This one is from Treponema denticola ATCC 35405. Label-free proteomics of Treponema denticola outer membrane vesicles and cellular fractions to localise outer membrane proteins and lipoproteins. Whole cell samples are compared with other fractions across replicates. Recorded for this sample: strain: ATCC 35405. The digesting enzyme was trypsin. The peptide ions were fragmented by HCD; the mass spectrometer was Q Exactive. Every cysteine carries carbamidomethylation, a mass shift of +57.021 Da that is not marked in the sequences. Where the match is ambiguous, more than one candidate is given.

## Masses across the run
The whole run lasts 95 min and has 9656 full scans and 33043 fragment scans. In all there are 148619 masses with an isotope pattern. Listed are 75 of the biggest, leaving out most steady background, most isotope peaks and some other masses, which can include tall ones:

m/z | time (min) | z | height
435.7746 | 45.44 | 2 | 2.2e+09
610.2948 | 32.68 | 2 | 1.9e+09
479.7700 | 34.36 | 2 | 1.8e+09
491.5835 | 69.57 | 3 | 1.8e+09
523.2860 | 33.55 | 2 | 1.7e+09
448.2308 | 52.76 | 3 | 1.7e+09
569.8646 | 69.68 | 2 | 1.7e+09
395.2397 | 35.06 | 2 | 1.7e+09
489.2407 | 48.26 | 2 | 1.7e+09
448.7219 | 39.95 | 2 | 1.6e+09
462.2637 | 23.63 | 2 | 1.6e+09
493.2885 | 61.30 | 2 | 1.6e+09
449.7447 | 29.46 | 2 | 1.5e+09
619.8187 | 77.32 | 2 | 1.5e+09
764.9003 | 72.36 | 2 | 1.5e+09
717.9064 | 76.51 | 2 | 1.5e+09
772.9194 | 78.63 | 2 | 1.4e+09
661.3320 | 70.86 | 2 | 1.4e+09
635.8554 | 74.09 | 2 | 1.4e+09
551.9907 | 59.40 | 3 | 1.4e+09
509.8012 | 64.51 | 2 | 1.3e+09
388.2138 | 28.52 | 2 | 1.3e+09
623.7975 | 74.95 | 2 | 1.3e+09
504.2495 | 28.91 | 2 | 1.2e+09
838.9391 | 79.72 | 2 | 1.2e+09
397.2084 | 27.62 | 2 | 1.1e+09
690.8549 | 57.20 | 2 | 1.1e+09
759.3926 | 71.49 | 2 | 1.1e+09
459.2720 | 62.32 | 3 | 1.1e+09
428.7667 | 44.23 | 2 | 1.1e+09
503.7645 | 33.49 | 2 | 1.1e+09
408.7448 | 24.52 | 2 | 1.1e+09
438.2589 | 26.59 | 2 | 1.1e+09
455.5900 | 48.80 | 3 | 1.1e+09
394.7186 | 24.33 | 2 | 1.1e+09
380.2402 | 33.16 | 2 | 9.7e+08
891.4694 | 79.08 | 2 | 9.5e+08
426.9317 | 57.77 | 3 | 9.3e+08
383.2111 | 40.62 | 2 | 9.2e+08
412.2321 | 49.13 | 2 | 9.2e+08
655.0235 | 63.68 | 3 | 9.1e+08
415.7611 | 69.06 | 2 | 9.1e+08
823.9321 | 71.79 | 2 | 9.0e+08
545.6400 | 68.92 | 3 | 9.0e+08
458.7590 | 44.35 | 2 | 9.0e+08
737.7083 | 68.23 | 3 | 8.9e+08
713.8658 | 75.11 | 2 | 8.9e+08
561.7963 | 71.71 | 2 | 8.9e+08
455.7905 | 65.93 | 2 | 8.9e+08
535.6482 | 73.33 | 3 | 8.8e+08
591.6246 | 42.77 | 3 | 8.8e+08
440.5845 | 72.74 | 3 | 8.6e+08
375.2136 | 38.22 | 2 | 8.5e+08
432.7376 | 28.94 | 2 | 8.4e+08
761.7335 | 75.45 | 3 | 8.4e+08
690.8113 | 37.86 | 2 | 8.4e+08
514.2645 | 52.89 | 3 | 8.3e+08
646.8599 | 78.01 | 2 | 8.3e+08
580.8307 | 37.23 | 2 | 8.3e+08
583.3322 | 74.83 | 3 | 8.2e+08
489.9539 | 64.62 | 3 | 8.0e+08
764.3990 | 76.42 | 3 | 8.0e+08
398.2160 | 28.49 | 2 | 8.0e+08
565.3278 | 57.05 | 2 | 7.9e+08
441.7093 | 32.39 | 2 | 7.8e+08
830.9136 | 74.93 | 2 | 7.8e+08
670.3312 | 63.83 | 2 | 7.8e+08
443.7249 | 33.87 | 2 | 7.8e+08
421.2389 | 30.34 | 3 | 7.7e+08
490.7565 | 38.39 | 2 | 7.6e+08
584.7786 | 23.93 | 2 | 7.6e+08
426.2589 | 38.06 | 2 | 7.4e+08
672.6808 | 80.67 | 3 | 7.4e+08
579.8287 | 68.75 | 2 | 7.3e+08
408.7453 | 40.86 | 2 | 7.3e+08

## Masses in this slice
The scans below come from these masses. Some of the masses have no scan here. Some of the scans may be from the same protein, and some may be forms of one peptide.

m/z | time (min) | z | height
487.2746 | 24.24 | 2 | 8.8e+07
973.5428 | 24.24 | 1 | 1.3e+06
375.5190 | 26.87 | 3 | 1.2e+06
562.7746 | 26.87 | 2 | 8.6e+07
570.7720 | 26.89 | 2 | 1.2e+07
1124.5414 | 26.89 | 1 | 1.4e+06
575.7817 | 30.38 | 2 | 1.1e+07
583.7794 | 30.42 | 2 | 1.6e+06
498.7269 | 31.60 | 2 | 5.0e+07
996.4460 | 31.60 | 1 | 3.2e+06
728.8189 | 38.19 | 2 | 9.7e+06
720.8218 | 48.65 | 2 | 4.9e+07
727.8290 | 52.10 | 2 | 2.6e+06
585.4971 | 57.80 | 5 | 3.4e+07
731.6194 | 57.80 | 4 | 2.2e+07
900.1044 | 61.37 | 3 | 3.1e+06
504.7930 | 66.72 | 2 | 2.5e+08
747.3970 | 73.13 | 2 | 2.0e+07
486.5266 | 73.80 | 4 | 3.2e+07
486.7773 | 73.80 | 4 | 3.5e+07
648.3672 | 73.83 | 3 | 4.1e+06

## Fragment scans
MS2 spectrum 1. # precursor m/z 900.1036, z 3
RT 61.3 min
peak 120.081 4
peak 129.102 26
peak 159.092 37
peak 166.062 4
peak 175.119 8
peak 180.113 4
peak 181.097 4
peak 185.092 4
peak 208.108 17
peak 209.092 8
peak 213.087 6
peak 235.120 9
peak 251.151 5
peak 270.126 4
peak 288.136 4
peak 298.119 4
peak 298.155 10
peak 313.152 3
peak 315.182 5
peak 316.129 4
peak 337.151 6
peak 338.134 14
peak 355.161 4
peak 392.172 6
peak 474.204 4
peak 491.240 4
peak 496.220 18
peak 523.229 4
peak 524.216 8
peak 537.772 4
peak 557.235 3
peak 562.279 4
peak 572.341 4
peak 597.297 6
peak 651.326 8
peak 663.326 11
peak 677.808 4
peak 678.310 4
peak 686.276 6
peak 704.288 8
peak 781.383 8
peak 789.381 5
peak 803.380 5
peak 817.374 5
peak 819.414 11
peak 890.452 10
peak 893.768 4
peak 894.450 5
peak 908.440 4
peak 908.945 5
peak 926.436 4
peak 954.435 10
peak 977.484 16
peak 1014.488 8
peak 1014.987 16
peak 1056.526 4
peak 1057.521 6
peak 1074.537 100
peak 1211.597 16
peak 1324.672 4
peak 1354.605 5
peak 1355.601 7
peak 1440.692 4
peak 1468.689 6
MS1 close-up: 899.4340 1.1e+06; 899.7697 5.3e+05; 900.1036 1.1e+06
Leading candidate: QPEWKPDFGGTEIHPSAGVTAVGCR with an M+2 precursor, probability 0.99
Annotated peaks: imm. F (120.081), imm. W (159.092), y1+ (175.119), PS internal (185.092), b2-H2O+ (208.108), b2-NH3+ (209.092), PD internal (213.087), HP internal (235.120), IH internal (251.151), EW-CO internal (288.136), EW-H2O internal (298.119), PSAG internal (313.152), WK internal (315.182), EW internal (316.129), b3-H2O+ (337.151), b3-NH3+ (338.134), b3+ (355.161), y3+ (392.172), y4+ (491.240), b4-H2O+ (523.229), b4-NH3+ (524.216), y11++ (537.772), y5+ (562.279), y12-H2O++ (597.297), b5-H2O+ (651.326), y6+ (663.326), b12-H2O++ (677.808), b12-H2O++ M+1 (678.310), y22+++ (781.383), y8+ (819.414), y9+ (890.452), prec-NH3+++ (893.768), y18++ (908.440), y18++ M+1 (908.945), y10+ (977.484), y20++ (1014.488), y20++ M+1 (1014.987), y11-H2O+ (1056.526), y11-H2O+ M+1 (1057.521), y11+ (1074.537), y12+ (1211.597), y13+ (1324.672), b12-H2O+ (1354.605), b12-NH3+ (1355.601), b13-NH3+ (1468.689)

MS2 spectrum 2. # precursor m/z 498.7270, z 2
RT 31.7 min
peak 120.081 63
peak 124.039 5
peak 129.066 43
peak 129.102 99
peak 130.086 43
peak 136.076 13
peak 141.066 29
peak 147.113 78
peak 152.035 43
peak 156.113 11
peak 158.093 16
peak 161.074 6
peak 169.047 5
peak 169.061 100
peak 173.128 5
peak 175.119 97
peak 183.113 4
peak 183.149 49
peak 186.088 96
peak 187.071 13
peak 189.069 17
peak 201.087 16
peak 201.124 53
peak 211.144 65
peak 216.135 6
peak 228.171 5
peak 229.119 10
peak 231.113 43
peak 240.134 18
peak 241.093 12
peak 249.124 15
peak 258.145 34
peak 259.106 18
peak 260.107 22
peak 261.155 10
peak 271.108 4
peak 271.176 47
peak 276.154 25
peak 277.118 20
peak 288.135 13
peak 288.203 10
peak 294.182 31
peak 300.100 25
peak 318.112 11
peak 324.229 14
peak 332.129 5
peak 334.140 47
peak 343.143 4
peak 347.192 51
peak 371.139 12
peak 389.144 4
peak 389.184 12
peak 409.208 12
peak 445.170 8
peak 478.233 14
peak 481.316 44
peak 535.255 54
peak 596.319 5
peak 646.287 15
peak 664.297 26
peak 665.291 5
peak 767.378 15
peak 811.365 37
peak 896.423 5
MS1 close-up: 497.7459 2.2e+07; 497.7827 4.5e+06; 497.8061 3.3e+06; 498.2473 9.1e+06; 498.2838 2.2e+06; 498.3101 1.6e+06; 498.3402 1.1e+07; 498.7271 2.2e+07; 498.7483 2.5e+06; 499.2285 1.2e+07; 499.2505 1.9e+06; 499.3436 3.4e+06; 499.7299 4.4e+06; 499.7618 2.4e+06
Leading candidate: GQFEGMAEK, probability 0.99
Annotated peaks: imm. F (120.081), y1-H2O+ (129.102), y1-NH3+ (130.086), y1+ (147.113), a2+ (158.093), b2-NH3+ (169.061), b2+ (186.088), y2-H2O+ (258.145), GMA internal (260.107), y2+ (276.154), EGM-H2O internal (300.100), EGM internal (318.112), MAE internal (332.129), FEG internal (334.140), y3+ (347.192), b4-NH3+ (445.170), y4+ (478.233), y5+ (535.255), y6-H2O+ (646.287), y6+ (664.297), y7+ (811.365)

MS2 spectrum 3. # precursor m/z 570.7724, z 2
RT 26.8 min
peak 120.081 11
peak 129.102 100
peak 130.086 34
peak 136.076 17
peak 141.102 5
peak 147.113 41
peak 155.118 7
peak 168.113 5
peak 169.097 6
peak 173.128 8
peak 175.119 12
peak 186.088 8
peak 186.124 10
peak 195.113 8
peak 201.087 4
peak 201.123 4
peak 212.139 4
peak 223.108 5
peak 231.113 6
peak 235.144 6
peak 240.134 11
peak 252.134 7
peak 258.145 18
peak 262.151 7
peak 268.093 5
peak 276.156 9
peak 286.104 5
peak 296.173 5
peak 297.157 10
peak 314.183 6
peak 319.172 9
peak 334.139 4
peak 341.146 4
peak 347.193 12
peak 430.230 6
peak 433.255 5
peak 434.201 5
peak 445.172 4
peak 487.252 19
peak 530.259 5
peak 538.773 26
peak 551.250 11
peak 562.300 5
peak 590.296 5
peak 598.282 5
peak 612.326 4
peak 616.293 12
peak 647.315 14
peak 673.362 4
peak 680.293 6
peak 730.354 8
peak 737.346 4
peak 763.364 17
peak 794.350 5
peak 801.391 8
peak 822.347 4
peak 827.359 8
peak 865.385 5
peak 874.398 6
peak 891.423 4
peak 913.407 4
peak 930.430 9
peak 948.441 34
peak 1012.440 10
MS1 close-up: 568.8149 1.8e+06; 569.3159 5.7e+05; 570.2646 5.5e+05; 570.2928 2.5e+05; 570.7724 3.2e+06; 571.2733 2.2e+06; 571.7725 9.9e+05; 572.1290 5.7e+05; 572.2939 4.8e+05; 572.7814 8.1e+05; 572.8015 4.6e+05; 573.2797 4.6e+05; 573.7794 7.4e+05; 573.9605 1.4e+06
Relative to scan 2, the neutral mass is about 144.09 Da heavier. The peaks in common include scan 2's y1+, y2+ and y3+.
Leading candidate: KGQFEGM[+15.9949]AEK, probability 0.99
Annotated peaks: imm. F (120.081), y1-H2O+ (129.102), y1-NH3+ (130.086), y1+ (147.113), b2-H2O+ (168.113), b2-NH3+ (169.097), b2+ (186.124), y2-H2O+ (258.145), y2+ (276.156), b3-H2O+ (296.173), b3-NH3+ (297.157), b3+ (314.183), FEG internal (334.139), y3+ (347.193), y4-CH4SO+ (430.230), y5-CH4SO+ (487.252), prec-CH4SO++ (538.773), y5+ (551.250), a5+ (562.300), b5+ (590.296), y6-CH4SO+ (616.293), b6+ (647.315), y6+ (680.293), b7-CH4SO+ (730.354), y7-CH4SO+ (763.364), b7+ (794.350), b8-CH4SO+ (801.391), y7+ (827.359), b8+ (865.385), y8-CH4SO+ (891.423), b9-CH4SO+ (930.430), y9-CH4SO+ (948.441), y9+ (1012.440)

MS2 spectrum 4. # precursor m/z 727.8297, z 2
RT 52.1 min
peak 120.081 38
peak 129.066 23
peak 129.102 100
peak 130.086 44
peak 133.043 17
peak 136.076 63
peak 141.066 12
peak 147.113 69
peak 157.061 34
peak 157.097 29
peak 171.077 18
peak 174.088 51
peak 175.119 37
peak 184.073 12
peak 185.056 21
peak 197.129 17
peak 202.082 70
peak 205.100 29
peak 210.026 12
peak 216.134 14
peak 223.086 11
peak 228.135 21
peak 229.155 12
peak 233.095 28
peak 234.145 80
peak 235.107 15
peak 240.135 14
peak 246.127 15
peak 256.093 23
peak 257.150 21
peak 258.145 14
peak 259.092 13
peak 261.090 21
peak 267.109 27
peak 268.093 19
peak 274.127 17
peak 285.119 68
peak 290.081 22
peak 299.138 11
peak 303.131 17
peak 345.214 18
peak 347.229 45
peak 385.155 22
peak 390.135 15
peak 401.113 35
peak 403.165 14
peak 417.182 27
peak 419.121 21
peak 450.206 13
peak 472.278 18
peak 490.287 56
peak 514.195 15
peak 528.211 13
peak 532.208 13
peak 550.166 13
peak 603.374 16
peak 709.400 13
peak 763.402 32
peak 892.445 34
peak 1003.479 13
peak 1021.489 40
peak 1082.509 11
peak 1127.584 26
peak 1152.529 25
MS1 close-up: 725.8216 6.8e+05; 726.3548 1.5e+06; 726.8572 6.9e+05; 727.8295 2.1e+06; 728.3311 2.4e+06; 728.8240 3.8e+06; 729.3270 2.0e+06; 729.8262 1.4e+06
Leading candidate: NSTMEECIE[+14.0157]LSK, probability 0.90
Annotated peaks: y1-H2O+ (129.102), y1-NH3+ (130.086), imm. C(cam) (133.043), y1+ (147.113), a2+ (174.088), b2-H2O+ (184.073), b2-NH3+ (185.056), b2+ (202.082), TM-CO internal (205.100), y2-H2O+ (216.134), IE[+14.0157]-CO internal (229.155), TM internal (233.095), y2+ (234.145), IE[+14.0157] internal (257.150), EE internal (259.092), ME internal (261.090), b3-H2O+ (285.119), EC internal (290.081), b3+ (303.131), y3+ (347.229), ECI-H2O internal (385.155), MEE internal (390.135), EEC-H2O internal (401.113), ECI internal (403.165), CIE[+14.0157] internal (417.182), EEC internal (419.121), y4-H2O+ (472.278), y4+ (490.287), EECI internal (532.208), MEEC internal (550.166), y5+ (603.374), y6+ (763.402), y7+ (892.445), y8-H2O+ (1003.479), y8+ (1021.489), y9+ (1152.529)

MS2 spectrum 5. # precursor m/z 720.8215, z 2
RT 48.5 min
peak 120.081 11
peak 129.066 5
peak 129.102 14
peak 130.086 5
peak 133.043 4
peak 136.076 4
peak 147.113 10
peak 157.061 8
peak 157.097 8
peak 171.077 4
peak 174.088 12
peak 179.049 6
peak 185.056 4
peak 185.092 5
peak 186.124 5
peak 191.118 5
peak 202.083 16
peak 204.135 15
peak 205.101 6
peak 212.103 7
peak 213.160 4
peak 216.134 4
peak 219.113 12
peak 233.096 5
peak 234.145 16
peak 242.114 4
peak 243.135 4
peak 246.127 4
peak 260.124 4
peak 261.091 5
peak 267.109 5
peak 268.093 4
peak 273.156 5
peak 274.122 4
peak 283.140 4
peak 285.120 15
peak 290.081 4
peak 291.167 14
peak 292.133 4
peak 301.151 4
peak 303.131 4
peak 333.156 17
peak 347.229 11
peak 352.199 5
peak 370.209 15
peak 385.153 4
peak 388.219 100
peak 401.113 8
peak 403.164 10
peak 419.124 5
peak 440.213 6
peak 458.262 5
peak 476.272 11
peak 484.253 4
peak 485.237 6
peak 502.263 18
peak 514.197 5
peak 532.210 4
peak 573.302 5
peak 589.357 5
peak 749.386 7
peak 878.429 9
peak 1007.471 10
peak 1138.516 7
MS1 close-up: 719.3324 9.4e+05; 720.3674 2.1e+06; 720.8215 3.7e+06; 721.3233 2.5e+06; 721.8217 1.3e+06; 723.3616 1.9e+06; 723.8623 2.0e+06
Relative to scan 4, this peptide measures about 14.02 Da lighter. The peaks in common include that scan's b2+, b3+, y1+, y2+ and y3+. Shifted by that mass: scan 4's y4+ to 476.272, y5+ to 589.357, y6+ to 749.386, y7+ to 878.429, y8+ to 1007.471.
Leading candidate: NSTMEECIELSK, probability 0.99
Annotated peaks: y1-H2O+ (129.102), y1-NH3+ (130.086), imm. C(cam) (133.043), y1+ (147.113), a2+ (174.088), b2-NH3+ (185.056), b2+ (202.083), y2-H2O+ (216.134), y2+ (234.145), b3-H2O+ (285.120), b3+ (303.131), y3+ (347.229), ECI-H2O internal (385.153), EEC-H2O internal (401.113), ECI internal (403.164), EEC internal (419.124), y4-H2O+ (458.262), y4+ (476.272), EECI internal (532.210), y5+ (589.357), y6+ (749.386), y7+ (878.429), y8+ (1007.471), y9+ (1138.516)

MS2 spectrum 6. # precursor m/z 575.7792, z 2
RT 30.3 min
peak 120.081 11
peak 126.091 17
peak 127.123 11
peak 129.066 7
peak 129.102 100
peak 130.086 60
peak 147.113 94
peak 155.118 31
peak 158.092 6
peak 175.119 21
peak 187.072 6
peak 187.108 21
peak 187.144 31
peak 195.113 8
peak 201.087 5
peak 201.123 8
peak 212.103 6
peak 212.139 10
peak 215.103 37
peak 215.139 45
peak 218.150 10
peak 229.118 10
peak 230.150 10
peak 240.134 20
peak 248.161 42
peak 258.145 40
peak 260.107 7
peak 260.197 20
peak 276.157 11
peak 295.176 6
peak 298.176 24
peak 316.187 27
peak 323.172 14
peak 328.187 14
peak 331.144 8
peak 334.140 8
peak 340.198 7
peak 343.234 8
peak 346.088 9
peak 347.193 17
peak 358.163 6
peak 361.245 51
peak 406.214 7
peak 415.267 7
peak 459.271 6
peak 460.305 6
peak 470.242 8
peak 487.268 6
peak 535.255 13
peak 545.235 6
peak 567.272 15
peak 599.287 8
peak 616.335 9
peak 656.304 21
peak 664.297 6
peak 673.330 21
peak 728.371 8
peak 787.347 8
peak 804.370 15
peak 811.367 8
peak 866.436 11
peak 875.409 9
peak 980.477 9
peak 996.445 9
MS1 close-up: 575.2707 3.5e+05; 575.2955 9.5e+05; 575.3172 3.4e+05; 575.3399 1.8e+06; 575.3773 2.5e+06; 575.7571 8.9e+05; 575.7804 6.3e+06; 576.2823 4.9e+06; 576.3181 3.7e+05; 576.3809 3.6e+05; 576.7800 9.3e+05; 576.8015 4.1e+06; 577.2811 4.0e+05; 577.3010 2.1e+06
Compared with scan 3, this peptide measures about 10.01 Da heavier. Shared peaks include scan 3's y1+, y2+ and y3+. Moved by the same mass: that scan's b7+ to 804.370, b8+ to 875.409.
Leading candidate: [+26.0157]-KGQFEGMAEK, probability 0.90
Annotated peaks: imm. F (120.081), a1+ (127.123), y1-H2O+ (129.102), y1-NH3+ (130.086), y1+ (147.113), b1+ (155.118), EG internal (187.072), b2-NH3+ (195.113), AE internal (201.087), b2+ (212.139), y2-H2O+ (258.145), GMA internal (260.107), y2+ (276.157), b3-NH3+ (323.172), FEG internal (334.140), b3+ (340.198), y3+ (347.193), a4+ (459.271), b4-NH3+ (470.242), b4+ (487.268), y5+ (535.255), prec-NH3++ (567.272), b5-NH3+ (599.287), b6-NH3+ (656.304), y6+ (664.297), b6+ (673.330), b7-NH3+ (787.347), b7+ (804.370), y7+ (811.367), b8+ (875.409), y9+ (996.445)

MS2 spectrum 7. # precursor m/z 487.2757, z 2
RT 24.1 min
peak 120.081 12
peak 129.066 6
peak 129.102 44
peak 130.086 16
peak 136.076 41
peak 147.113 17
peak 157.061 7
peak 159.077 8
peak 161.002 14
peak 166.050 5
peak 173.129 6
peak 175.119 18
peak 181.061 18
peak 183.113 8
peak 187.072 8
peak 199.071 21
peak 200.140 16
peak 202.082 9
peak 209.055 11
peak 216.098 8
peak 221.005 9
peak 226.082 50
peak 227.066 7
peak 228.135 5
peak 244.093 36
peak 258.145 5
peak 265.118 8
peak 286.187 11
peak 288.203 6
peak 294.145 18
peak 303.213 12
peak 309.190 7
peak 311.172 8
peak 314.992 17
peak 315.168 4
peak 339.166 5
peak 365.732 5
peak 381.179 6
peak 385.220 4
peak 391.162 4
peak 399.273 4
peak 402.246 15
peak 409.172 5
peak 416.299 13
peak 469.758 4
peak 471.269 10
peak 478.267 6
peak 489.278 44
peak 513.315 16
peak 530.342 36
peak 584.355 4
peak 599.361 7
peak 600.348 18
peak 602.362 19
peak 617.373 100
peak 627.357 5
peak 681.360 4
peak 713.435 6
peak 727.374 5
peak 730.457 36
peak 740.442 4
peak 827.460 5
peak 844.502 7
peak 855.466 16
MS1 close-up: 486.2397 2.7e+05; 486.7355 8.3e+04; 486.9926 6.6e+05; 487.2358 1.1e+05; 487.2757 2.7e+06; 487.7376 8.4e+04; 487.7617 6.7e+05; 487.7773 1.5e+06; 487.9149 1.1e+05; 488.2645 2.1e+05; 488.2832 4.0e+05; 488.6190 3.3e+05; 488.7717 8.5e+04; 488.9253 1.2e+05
Leading candidate: ENLSNIRK, probability 0.99
Annotated peaks: y1-H2O+ (129.102), y1-NH3+ (130.086), y1+ (147.113), NL-CO internal (200.140), SN internal (202.082), a2+ (216.098), b2-H2O+ (226.082), b2-NH3+ (227.066), NL internal (228.135), b2+ (244.093), y2-NH3+ (286.187), y2+ (303.213), y5++ (309.190), NLS internal (315.168), b3-H2O+ (339.166), y6++ (365.732), y3-NH3+ (399.273), y3+ (416.299), SNIR internal (471.269), prec-H2O++ (478.267), y4-NH3+ (513.315), y4+ (530.342), y5-H2O+ (599.361), y5-NH3+ (600.348), y5+ (617.373), y6-NH3+ (713.435), y6+ (730.457), y7+ (844.502)

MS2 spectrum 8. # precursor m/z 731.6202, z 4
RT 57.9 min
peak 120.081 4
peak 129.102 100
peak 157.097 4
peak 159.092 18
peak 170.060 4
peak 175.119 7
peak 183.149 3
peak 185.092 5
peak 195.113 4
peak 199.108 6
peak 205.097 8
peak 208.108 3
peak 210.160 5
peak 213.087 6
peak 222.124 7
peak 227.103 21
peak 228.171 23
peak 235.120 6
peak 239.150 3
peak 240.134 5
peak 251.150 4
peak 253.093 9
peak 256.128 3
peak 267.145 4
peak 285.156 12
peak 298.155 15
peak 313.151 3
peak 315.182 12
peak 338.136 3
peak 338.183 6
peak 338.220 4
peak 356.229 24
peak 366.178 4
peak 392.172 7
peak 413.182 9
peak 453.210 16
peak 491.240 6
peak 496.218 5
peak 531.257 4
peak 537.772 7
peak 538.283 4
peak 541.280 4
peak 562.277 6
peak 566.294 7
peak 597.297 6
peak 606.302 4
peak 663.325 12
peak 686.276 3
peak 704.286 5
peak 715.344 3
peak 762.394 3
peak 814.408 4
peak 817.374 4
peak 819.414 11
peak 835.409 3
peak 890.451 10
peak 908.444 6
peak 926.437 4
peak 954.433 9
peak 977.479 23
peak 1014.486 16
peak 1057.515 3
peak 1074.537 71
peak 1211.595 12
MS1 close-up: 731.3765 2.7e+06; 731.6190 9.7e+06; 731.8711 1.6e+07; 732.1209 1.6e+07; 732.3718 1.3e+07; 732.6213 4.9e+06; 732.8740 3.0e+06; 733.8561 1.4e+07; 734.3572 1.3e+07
Leading candidate: VKQPEWKPDFGGTEIHPSAGVTAVGCR, probability 0.99
Annotated peaks: imm. F (120.081), GV-CO internal (129.102), GV internal (157.097), imm. W (159.092), y1+ (175.119), PS internal (185.092), PE-CO internal (199.108), FG internal (205.097), b2-H2O+ (210.160), PD internal (213.087), PE internal (227.103), b2+ (228.171), HP internal (235.120), IH internal (251.150), PSA internal (256.128), PSAG internal (313.151), WK internal (315.182), b3-H2O+ (338.220), b3+ (356.229), y3+ (392.172), PEW internal (413.182), y4+ (491.240), y11++ (537.772), PEWK internal (541.280), y5+ (562.277), y12-H2O++ (597.297), y12++ (606.302), y6+ (663.325), y7+ (762.394), y8+ (819.414), y9+ (890.451), y18++ (908.444), y10+ (977.479), y20++ (1014.486), y11-NH3+ (1057.515), y11+ (1074.537), y12+ (1211.595)

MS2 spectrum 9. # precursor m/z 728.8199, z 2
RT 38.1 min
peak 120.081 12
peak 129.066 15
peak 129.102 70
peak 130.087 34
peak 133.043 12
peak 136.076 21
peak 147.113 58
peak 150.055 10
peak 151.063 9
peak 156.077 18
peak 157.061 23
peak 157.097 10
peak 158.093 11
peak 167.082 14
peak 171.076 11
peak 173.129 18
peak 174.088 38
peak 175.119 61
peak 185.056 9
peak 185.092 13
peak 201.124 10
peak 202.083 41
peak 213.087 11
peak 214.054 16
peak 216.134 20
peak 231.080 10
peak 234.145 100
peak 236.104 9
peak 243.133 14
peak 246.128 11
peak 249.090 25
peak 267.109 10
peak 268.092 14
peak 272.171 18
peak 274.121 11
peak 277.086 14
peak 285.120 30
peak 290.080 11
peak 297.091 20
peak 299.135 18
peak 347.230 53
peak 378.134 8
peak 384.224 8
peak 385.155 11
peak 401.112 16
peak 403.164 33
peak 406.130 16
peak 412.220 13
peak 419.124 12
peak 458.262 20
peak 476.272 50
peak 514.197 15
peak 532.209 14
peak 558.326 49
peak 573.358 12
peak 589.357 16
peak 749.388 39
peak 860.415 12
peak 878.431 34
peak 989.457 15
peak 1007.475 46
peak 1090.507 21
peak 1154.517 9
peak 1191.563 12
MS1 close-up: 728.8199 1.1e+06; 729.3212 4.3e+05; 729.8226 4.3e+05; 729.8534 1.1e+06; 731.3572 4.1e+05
Relative to scan 5, this peptide measures about 16.00 Da heavier. Recurring here: scan 5's y1+, y2+, y3+, y4+, y5+, y6+, y7+ and y8+. Shifted by that mass: that scan's y9+ to 1154.517.
Leading candidate: NSTM[+15.9949]EECIELSK, probability 0.99
Annotated peaks: y1-H2O+ (129.102), y1-NH3+ (130.087), imm. C(cam) (133.043), y1+ (147.113), LS-CO internal (173.129), a2+ (174.088), b2-NH3+ (185.056), LS internal (201.124), b2+ (202.083), y2-H2O+ (216.134), TM[+15.9949]-H2O internal (231.080), y2+ (234.145), IE internal (243.133), CI-CO internal (246.128), TM[+15.9949] internal (249.090), CI internal (274.121), M[+15.9949]E internal (277.086), b3-H2O+ (285.120), EC internal (290.080), y3+ (347.230), TM[+15.9949]E internal (378.134), ECI-H2O internal (385.155), EEC-H2O internal (401.112), ECI internal (403.164), M[+15.9949]EE internal (406.130), EEC internal (419.124), y4-H2O+ (458.262), y4+ (476.272), EECI internal (532.209), y5+ (589.357), y6+ (749.388), y7-H2O+ (860.415), y7+ (878.431), y8-H2O+ (989.457), y8+ (1007.475), y9-CH4SO+ (1090.507), y9+ (1154.517), y10-CH4SO+ (1191.563)

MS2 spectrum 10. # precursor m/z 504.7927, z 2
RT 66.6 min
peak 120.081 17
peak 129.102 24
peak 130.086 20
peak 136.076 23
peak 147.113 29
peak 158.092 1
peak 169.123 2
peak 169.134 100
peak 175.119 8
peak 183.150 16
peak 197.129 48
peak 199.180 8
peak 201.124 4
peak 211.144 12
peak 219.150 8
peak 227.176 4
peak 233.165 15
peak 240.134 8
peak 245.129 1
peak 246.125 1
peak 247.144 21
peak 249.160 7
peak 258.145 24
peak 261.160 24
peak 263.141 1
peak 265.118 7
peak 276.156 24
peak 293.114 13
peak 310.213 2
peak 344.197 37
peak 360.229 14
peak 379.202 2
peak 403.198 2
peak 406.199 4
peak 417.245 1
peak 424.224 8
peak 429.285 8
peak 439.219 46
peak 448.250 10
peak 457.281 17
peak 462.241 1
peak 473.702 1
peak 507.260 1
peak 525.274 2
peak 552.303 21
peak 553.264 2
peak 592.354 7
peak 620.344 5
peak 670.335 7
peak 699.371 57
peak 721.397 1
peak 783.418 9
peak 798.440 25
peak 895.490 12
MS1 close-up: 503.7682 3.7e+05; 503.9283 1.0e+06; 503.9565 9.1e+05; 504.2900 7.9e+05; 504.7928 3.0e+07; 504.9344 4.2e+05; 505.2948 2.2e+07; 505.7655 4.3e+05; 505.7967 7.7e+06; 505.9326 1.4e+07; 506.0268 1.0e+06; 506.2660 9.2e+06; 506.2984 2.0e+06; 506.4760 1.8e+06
Leading candidate: IPVFLYEK, probability 0.99
Annotated peaks: imm. F (120.081), y1-H2O+ (129.102), y1-NH3+ (130.086), imm. Y (136.076), y1+ (147.113), PV-CO internal (169.134), a2+ (183.150), PV internal (197.129), b2+ (211.144), VF-CO internal (219.150), FL-CO internal (233.165), VF internal (247.144), y2-H2O+ (258.145), FL internal (261.160), YE-CO internal (265.118), y2+ (276.156), YE internal (293.114), b3+ (310.213), PVF internal (344.197), VFL internal (360.229), LYE internal (406.199), FLY internal (424.224), a4+ (429.285), y3+ (439.219), y7++ (448.250), b4+ (457.281), y4+ (552.303), FLYE internal (553.264), PVFLY internal (620.344), y5+ (699.371), y6+ (798.440), y7+ (895.490)

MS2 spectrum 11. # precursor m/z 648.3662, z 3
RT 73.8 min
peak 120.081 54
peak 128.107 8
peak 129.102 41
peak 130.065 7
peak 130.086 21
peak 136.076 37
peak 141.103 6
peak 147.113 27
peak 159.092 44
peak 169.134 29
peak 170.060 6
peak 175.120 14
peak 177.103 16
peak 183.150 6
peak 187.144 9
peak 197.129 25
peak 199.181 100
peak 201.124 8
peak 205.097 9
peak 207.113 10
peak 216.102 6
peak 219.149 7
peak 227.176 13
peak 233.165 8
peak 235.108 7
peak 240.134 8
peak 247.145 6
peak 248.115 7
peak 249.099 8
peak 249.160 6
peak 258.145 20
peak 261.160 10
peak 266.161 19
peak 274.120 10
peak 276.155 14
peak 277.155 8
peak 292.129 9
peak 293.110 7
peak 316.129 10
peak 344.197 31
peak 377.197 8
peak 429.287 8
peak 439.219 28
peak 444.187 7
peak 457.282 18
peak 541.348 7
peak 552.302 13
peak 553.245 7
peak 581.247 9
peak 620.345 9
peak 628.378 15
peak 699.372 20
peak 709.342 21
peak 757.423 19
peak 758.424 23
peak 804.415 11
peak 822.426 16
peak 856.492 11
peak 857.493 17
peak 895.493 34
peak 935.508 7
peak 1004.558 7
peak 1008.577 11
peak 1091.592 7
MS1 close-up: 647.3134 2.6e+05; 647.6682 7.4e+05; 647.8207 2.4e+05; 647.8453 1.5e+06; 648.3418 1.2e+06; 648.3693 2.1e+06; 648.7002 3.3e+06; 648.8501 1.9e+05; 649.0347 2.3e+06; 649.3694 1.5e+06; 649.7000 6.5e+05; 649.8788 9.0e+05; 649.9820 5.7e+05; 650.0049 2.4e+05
Relative to scan 10, this peptide measures about 934.51 Da heavier. Recurring here: that scan's y1+, y2+, y3+, y4+, y5+ and y7+.
Leading candidate: LIWEQHKIPVFLYEK, probability 0.99
Annotated peaks: imm. F (120.081), y1-H2O+ (129.102), y1-NH3+ (130.086), imm. Y (136.076), y1+ (147.113), imm. W (159.092), PV-CO internal (169.134), PV internal (197.129), a2+ (199.181), VF-CO internal (219.149), b2+ (227.176), FL-CO internal (233.165), VF internal (247.145), LY-CO internal (249.160), y2-H2O+ (258.145), FL internal (261.160), HK internal (266.161), y2+ (276.155), LY internal (277.155), WE internal (316.129), PVF internal (344.197), y3+ (439.219), WEQ internal (444.187), IPVF internal (457.282), y4+ (552.302), WEQH internal (581.247), PVFLY internal (620.345), y5+ (699.372), y7+ (895.493), b7+ (935.508), y8+ (1008.577)

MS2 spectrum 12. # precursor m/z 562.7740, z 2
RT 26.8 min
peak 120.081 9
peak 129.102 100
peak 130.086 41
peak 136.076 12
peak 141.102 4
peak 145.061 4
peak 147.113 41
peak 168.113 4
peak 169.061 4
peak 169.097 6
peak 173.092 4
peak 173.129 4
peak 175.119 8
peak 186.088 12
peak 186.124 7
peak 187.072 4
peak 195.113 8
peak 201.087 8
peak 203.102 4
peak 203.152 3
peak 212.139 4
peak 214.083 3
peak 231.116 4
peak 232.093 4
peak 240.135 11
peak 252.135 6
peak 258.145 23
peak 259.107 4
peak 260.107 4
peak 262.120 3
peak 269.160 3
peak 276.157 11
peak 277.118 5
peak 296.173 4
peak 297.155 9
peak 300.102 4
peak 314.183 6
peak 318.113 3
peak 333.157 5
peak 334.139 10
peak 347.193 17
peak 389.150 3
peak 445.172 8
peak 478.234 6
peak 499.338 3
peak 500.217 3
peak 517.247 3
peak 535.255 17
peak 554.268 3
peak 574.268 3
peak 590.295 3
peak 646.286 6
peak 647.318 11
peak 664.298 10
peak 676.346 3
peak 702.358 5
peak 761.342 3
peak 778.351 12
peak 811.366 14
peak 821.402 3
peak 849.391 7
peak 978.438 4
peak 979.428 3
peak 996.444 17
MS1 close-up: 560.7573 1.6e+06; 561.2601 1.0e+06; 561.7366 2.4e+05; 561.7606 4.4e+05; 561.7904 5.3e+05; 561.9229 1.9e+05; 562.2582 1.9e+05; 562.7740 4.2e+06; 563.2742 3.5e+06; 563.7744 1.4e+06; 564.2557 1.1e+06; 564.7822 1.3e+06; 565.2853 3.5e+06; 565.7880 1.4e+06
Relative to scan 3, this peptide measures about 16.00 Da lighter. Recurring here: that scan's b2+, b3+, b5+, b6+, y1+, y2+ and y3+. Moved by the same mass: that scan's b7+ to 778.351, b8+ to 849.391, y5+ to 535.255, y6+ to 664.298, y7+ to 811.366.
Leading candidate: KGQFEGMAEK, probability 0.99
Annotated peaks: imm. F (120.081), y1-H2O+ (129.102), y1-NH3+ (130.086), y1+ (147.113), b2-H2O+ (168.113), EG-H2O internal (169.061), b2-NH3+ (169.097), AE-CO internal (173.092), GQ internal (186.088), b2+ (186.124), EG internal (187.072), AE internal (201.087), y2-H2O+ (258.145), FE-H2O internal (259.107), GMA internal (260.107), y2+ (276.157), FE internal (277.118), b3-H2O+ (296.173), b3-NH3+ (297.155), EGM-H2O internal (300.102), b3+ (314.183), EGM internal (318.113), GQF internal (333.157), FEG internal (334.139), y3+ (347.193), EGMA internal (389.150), y4+ (478.234), y5-H2O+ (517.247), y5+ (535.255), b5+ (590.295), y6-H2O+ (646.286), b6+ (647.318), y6+ (664.298), b7+ (778.351), y7+ (811.366), a8+ (821.402), b8+ (849.391), b9+ (978.438), y9-NH3+ (979.428), y9+ (996.444)

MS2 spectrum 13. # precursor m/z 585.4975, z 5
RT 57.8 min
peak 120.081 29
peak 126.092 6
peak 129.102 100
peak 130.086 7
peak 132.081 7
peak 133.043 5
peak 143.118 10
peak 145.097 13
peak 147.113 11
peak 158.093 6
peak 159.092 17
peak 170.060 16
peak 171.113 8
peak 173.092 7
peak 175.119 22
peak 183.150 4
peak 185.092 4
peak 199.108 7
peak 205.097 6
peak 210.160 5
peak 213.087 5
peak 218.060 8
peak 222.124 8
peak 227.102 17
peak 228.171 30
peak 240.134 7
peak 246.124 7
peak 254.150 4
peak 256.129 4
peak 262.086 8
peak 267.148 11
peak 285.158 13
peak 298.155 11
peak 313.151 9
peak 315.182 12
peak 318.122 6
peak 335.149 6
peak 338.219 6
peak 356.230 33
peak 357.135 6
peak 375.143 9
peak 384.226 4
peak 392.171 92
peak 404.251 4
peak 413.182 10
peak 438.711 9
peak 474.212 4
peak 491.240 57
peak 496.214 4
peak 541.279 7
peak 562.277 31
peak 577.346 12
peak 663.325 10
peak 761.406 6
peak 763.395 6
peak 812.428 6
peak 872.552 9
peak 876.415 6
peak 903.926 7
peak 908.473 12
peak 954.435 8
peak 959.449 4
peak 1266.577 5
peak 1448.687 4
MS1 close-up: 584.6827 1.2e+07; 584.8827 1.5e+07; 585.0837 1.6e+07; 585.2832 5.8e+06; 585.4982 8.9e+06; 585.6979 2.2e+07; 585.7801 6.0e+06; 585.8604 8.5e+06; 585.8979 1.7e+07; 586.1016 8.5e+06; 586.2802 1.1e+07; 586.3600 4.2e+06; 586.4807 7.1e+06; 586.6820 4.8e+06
Same neutral mass as scan 8, in a different charge state and at about the same time. Recurring here: that scan's b2+, b3+, y1+, y3+, y4+, y5+ and y6+.
Leading candidate: VKQPEWKPDFGGTEIHPSAGVTAVGCR, probability 0.90
Annotated peaks: imm. F (120.081), imm. C(cam) (133.043), AV-CO internal (143.118), TA-CO internal (145.097), y1-NH3+ (158.093), imm. W (159.092), AV internal (171.113), TA internal (173.092), y1+ (175.119), PS internal (185.092), PE-CO internal (199.108), FG internal (205.097), b2-H2O+ (210.160), PD internal (213.087), GC internal (218.060), PE internal (227.102), b2+ (228.171), y4++ (246.124), PSA internal (256.129), PSAG internal (313.151), WK internal (315.182), y2-NH3+ (318.122), y2+ (335.149), b3-H2O+ (338.219), b3+ (356.230), y3-NH3+ (375.143), y3+ (392.171), PEW internal (413.182), y4-NH3+ (474.212), y4+ (491.240), PEWK internal (541.279), y5+ (562.277), y6+ (663.325)

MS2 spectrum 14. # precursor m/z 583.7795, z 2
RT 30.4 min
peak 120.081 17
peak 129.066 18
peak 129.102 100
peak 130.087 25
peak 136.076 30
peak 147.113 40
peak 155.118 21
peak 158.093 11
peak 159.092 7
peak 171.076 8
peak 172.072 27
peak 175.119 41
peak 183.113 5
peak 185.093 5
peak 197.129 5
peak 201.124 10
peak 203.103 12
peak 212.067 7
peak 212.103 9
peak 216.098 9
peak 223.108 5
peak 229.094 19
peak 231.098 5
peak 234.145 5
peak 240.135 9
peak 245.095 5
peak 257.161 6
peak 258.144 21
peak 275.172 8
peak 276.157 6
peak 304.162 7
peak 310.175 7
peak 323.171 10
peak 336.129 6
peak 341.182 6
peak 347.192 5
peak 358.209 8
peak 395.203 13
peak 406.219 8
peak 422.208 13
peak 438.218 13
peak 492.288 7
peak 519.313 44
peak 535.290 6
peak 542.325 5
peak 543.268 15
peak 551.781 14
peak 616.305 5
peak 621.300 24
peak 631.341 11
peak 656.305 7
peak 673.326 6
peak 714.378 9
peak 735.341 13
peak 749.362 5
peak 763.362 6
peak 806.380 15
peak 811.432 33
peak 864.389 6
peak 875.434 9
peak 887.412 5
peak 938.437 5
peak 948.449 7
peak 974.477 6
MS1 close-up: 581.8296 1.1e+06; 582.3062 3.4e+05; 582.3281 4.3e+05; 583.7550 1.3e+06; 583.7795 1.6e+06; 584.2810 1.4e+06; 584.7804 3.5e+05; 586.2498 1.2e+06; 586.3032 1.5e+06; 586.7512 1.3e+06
Against scan 6, this peptide measures about 16.00 Da heavier. Shared peaks include scan 6's b1+, b6+, y1+, y2+ and y3+.
Leading candidate: [+26.0157]-KGQFEGM[+15.9949]AEK, probability 0.85; else none of these, probability 0.15
Annotated peaks: imm. F (120.081), y1-H2O+ (129.102), y1-NH3+ (130.087), y1+ (147.113), b1+ (155.118), y2-H2O+ (258.144), y2+ (276.157), b3-NH3+ (323.171), y3+ (347.192), prec-CH4SO++ (551.781), b5+ (616.305), b6-NH3+ (656.305), b6+ (673.326), y7-CH4SO+ (763.362)

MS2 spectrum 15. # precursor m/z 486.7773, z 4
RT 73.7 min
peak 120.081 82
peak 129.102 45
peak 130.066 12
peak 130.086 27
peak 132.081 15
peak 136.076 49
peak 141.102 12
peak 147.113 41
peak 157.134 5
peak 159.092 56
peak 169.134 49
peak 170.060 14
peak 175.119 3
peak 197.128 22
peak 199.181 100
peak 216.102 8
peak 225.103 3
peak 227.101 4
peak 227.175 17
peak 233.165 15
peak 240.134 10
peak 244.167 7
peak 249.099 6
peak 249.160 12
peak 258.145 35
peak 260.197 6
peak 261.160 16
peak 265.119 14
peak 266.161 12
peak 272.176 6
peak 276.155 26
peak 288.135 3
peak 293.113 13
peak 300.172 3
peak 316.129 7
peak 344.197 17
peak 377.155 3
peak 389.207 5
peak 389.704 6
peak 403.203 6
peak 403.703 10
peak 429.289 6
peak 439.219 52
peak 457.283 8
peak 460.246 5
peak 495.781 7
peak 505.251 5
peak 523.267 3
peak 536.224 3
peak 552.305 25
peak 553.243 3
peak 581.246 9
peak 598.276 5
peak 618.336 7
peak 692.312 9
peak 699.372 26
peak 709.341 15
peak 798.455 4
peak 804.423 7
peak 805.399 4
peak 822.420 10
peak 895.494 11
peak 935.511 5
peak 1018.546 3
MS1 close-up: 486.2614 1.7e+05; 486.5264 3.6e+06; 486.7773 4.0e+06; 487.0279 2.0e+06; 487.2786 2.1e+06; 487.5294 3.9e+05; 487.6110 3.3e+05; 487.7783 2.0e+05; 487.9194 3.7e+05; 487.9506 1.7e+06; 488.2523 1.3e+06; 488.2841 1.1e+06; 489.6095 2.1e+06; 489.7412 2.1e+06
Leading candidate: LIWEQHKIPVFLYEK with an M+1 precursor, probability 0.99
Annotated peaks: imm. F (120.081), y1-H2O+ (129.102), y2-NH3++ (130.066), y1-NH3+ (130.086), imm. Y (136.076), y1+ (147.113), imm. W (159.092), PV-CO internal (169.134), PV internal (197.128), a2+ (199.181), b2+ (227.175), FL-CO internal (233.165), y2-H2O+ (258.145), FL internal (261.160), YE-CO internal (265.119), HK internal (266.161), IW-CO internal (272.176), y2+ (276.155), WE-CO internal (288.135), YE internal (293.113), IW internal (300.172), WE internal (316.129), PVF internal (344.197), y3+ (439.219), IPVF internal (457.283), EQHK internal (523.267), y4+ (552.305), WEQH internal (581.246), y5+ (699.372), y7+ (895.494), b7+ (935.511)

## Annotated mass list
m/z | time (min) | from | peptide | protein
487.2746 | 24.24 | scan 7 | ENLSNIRK | glutamate formimidoyltransferase (Q73QZ7)
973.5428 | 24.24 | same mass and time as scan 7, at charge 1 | ENLSNIRK | glutamate formimidoyltransferase (Q73QZ7)
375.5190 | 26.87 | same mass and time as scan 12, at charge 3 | KGQFEGMAEK | glutamate formimidoyltransferase (Q73QZ7)
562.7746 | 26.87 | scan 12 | KGQFEGMAEK | glutamate formimidoyltransferase (Q73QZ7)
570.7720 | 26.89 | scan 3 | KGQFEGM[+15.9949]AEK | glutamate formimidoyltransferase (Q73QZ7)
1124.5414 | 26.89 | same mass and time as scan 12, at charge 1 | KGQFEGMAEK | glutamate formimidoyltransferase (Q73QZ7)
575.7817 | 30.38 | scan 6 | [+26.0157]-KGQFEGMAEK | glutamate formimidoyltransferase (Q73QZ7)
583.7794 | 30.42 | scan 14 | [+26.0157]-KGQFEGM[+15.9949]AEK | glutamate formimidoyltransferase (Q73QZ7)
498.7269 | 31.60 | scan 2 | GQFEGMAEK | glutamate formimidoyltransferase (Q73QZ7)
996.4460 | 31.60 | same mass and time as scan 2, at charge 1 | GQFEGMAEK | glutamate formimidoyltransferase (Q73QZ7)
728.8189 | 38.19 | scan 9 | NSTM[+15.9949]EECIELSK | glutamate formimidoyltransferase (Q73QZ7)
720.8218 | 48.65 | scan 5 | NSTMEECIELSK | glutamate formimidoyltransferase (Q73QZ7)
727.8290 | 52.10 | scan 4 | NSTMEECIE[+14.0157]LSK | glutamate formimidoyltransferase (Q73QZ7)
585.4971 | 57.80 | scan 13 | VKQPEWKPDFGGTEIHPSAGVTAVGCR | glutamate formimidoyltransferase (Q73QZ7)
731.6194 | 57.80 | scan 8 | VKQPEWKPDFGGTEIHPSAGVTAVGCR | glutamate formimidoyltransferase (Q73QZ7)
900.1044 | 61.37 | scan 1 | QPEWKPDFGGTEIHPSAGVTAVGCR with an M+2 precursor | glutamate formimidoyltransferase (Q73QZ7)
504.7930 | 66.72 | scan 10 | IPVFLYEK | glutamate formimidoyltransferase (Q73QZ7)
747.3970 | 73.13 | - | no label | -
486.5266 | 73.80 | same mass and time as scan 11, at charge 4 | LIWEQHKIPVFLYEK | glutamate formimidoyltransferase (Q73QZ7)
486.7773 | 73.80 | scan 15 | LIWEQHKIPVFLYEK with an M+1 precursor | glutamate formimidoyltransferase (Q73QZ7)
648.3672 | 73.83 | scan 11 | LIWEQHKIPVFLYEK | glutamate formimidoyltransferase (Q73QZ7)

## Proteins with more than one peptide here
- Scans 1, 2, 3, 4, 5, 6, 7, 8, 9, 10, 11, 12, 13, 14 and 15: 8 peptides of glutamate formimidoyltransferase (TDE_0296, Q73QZ7). These scans cover residues 99-110, 115-129 and 137-180 of its 299 residues.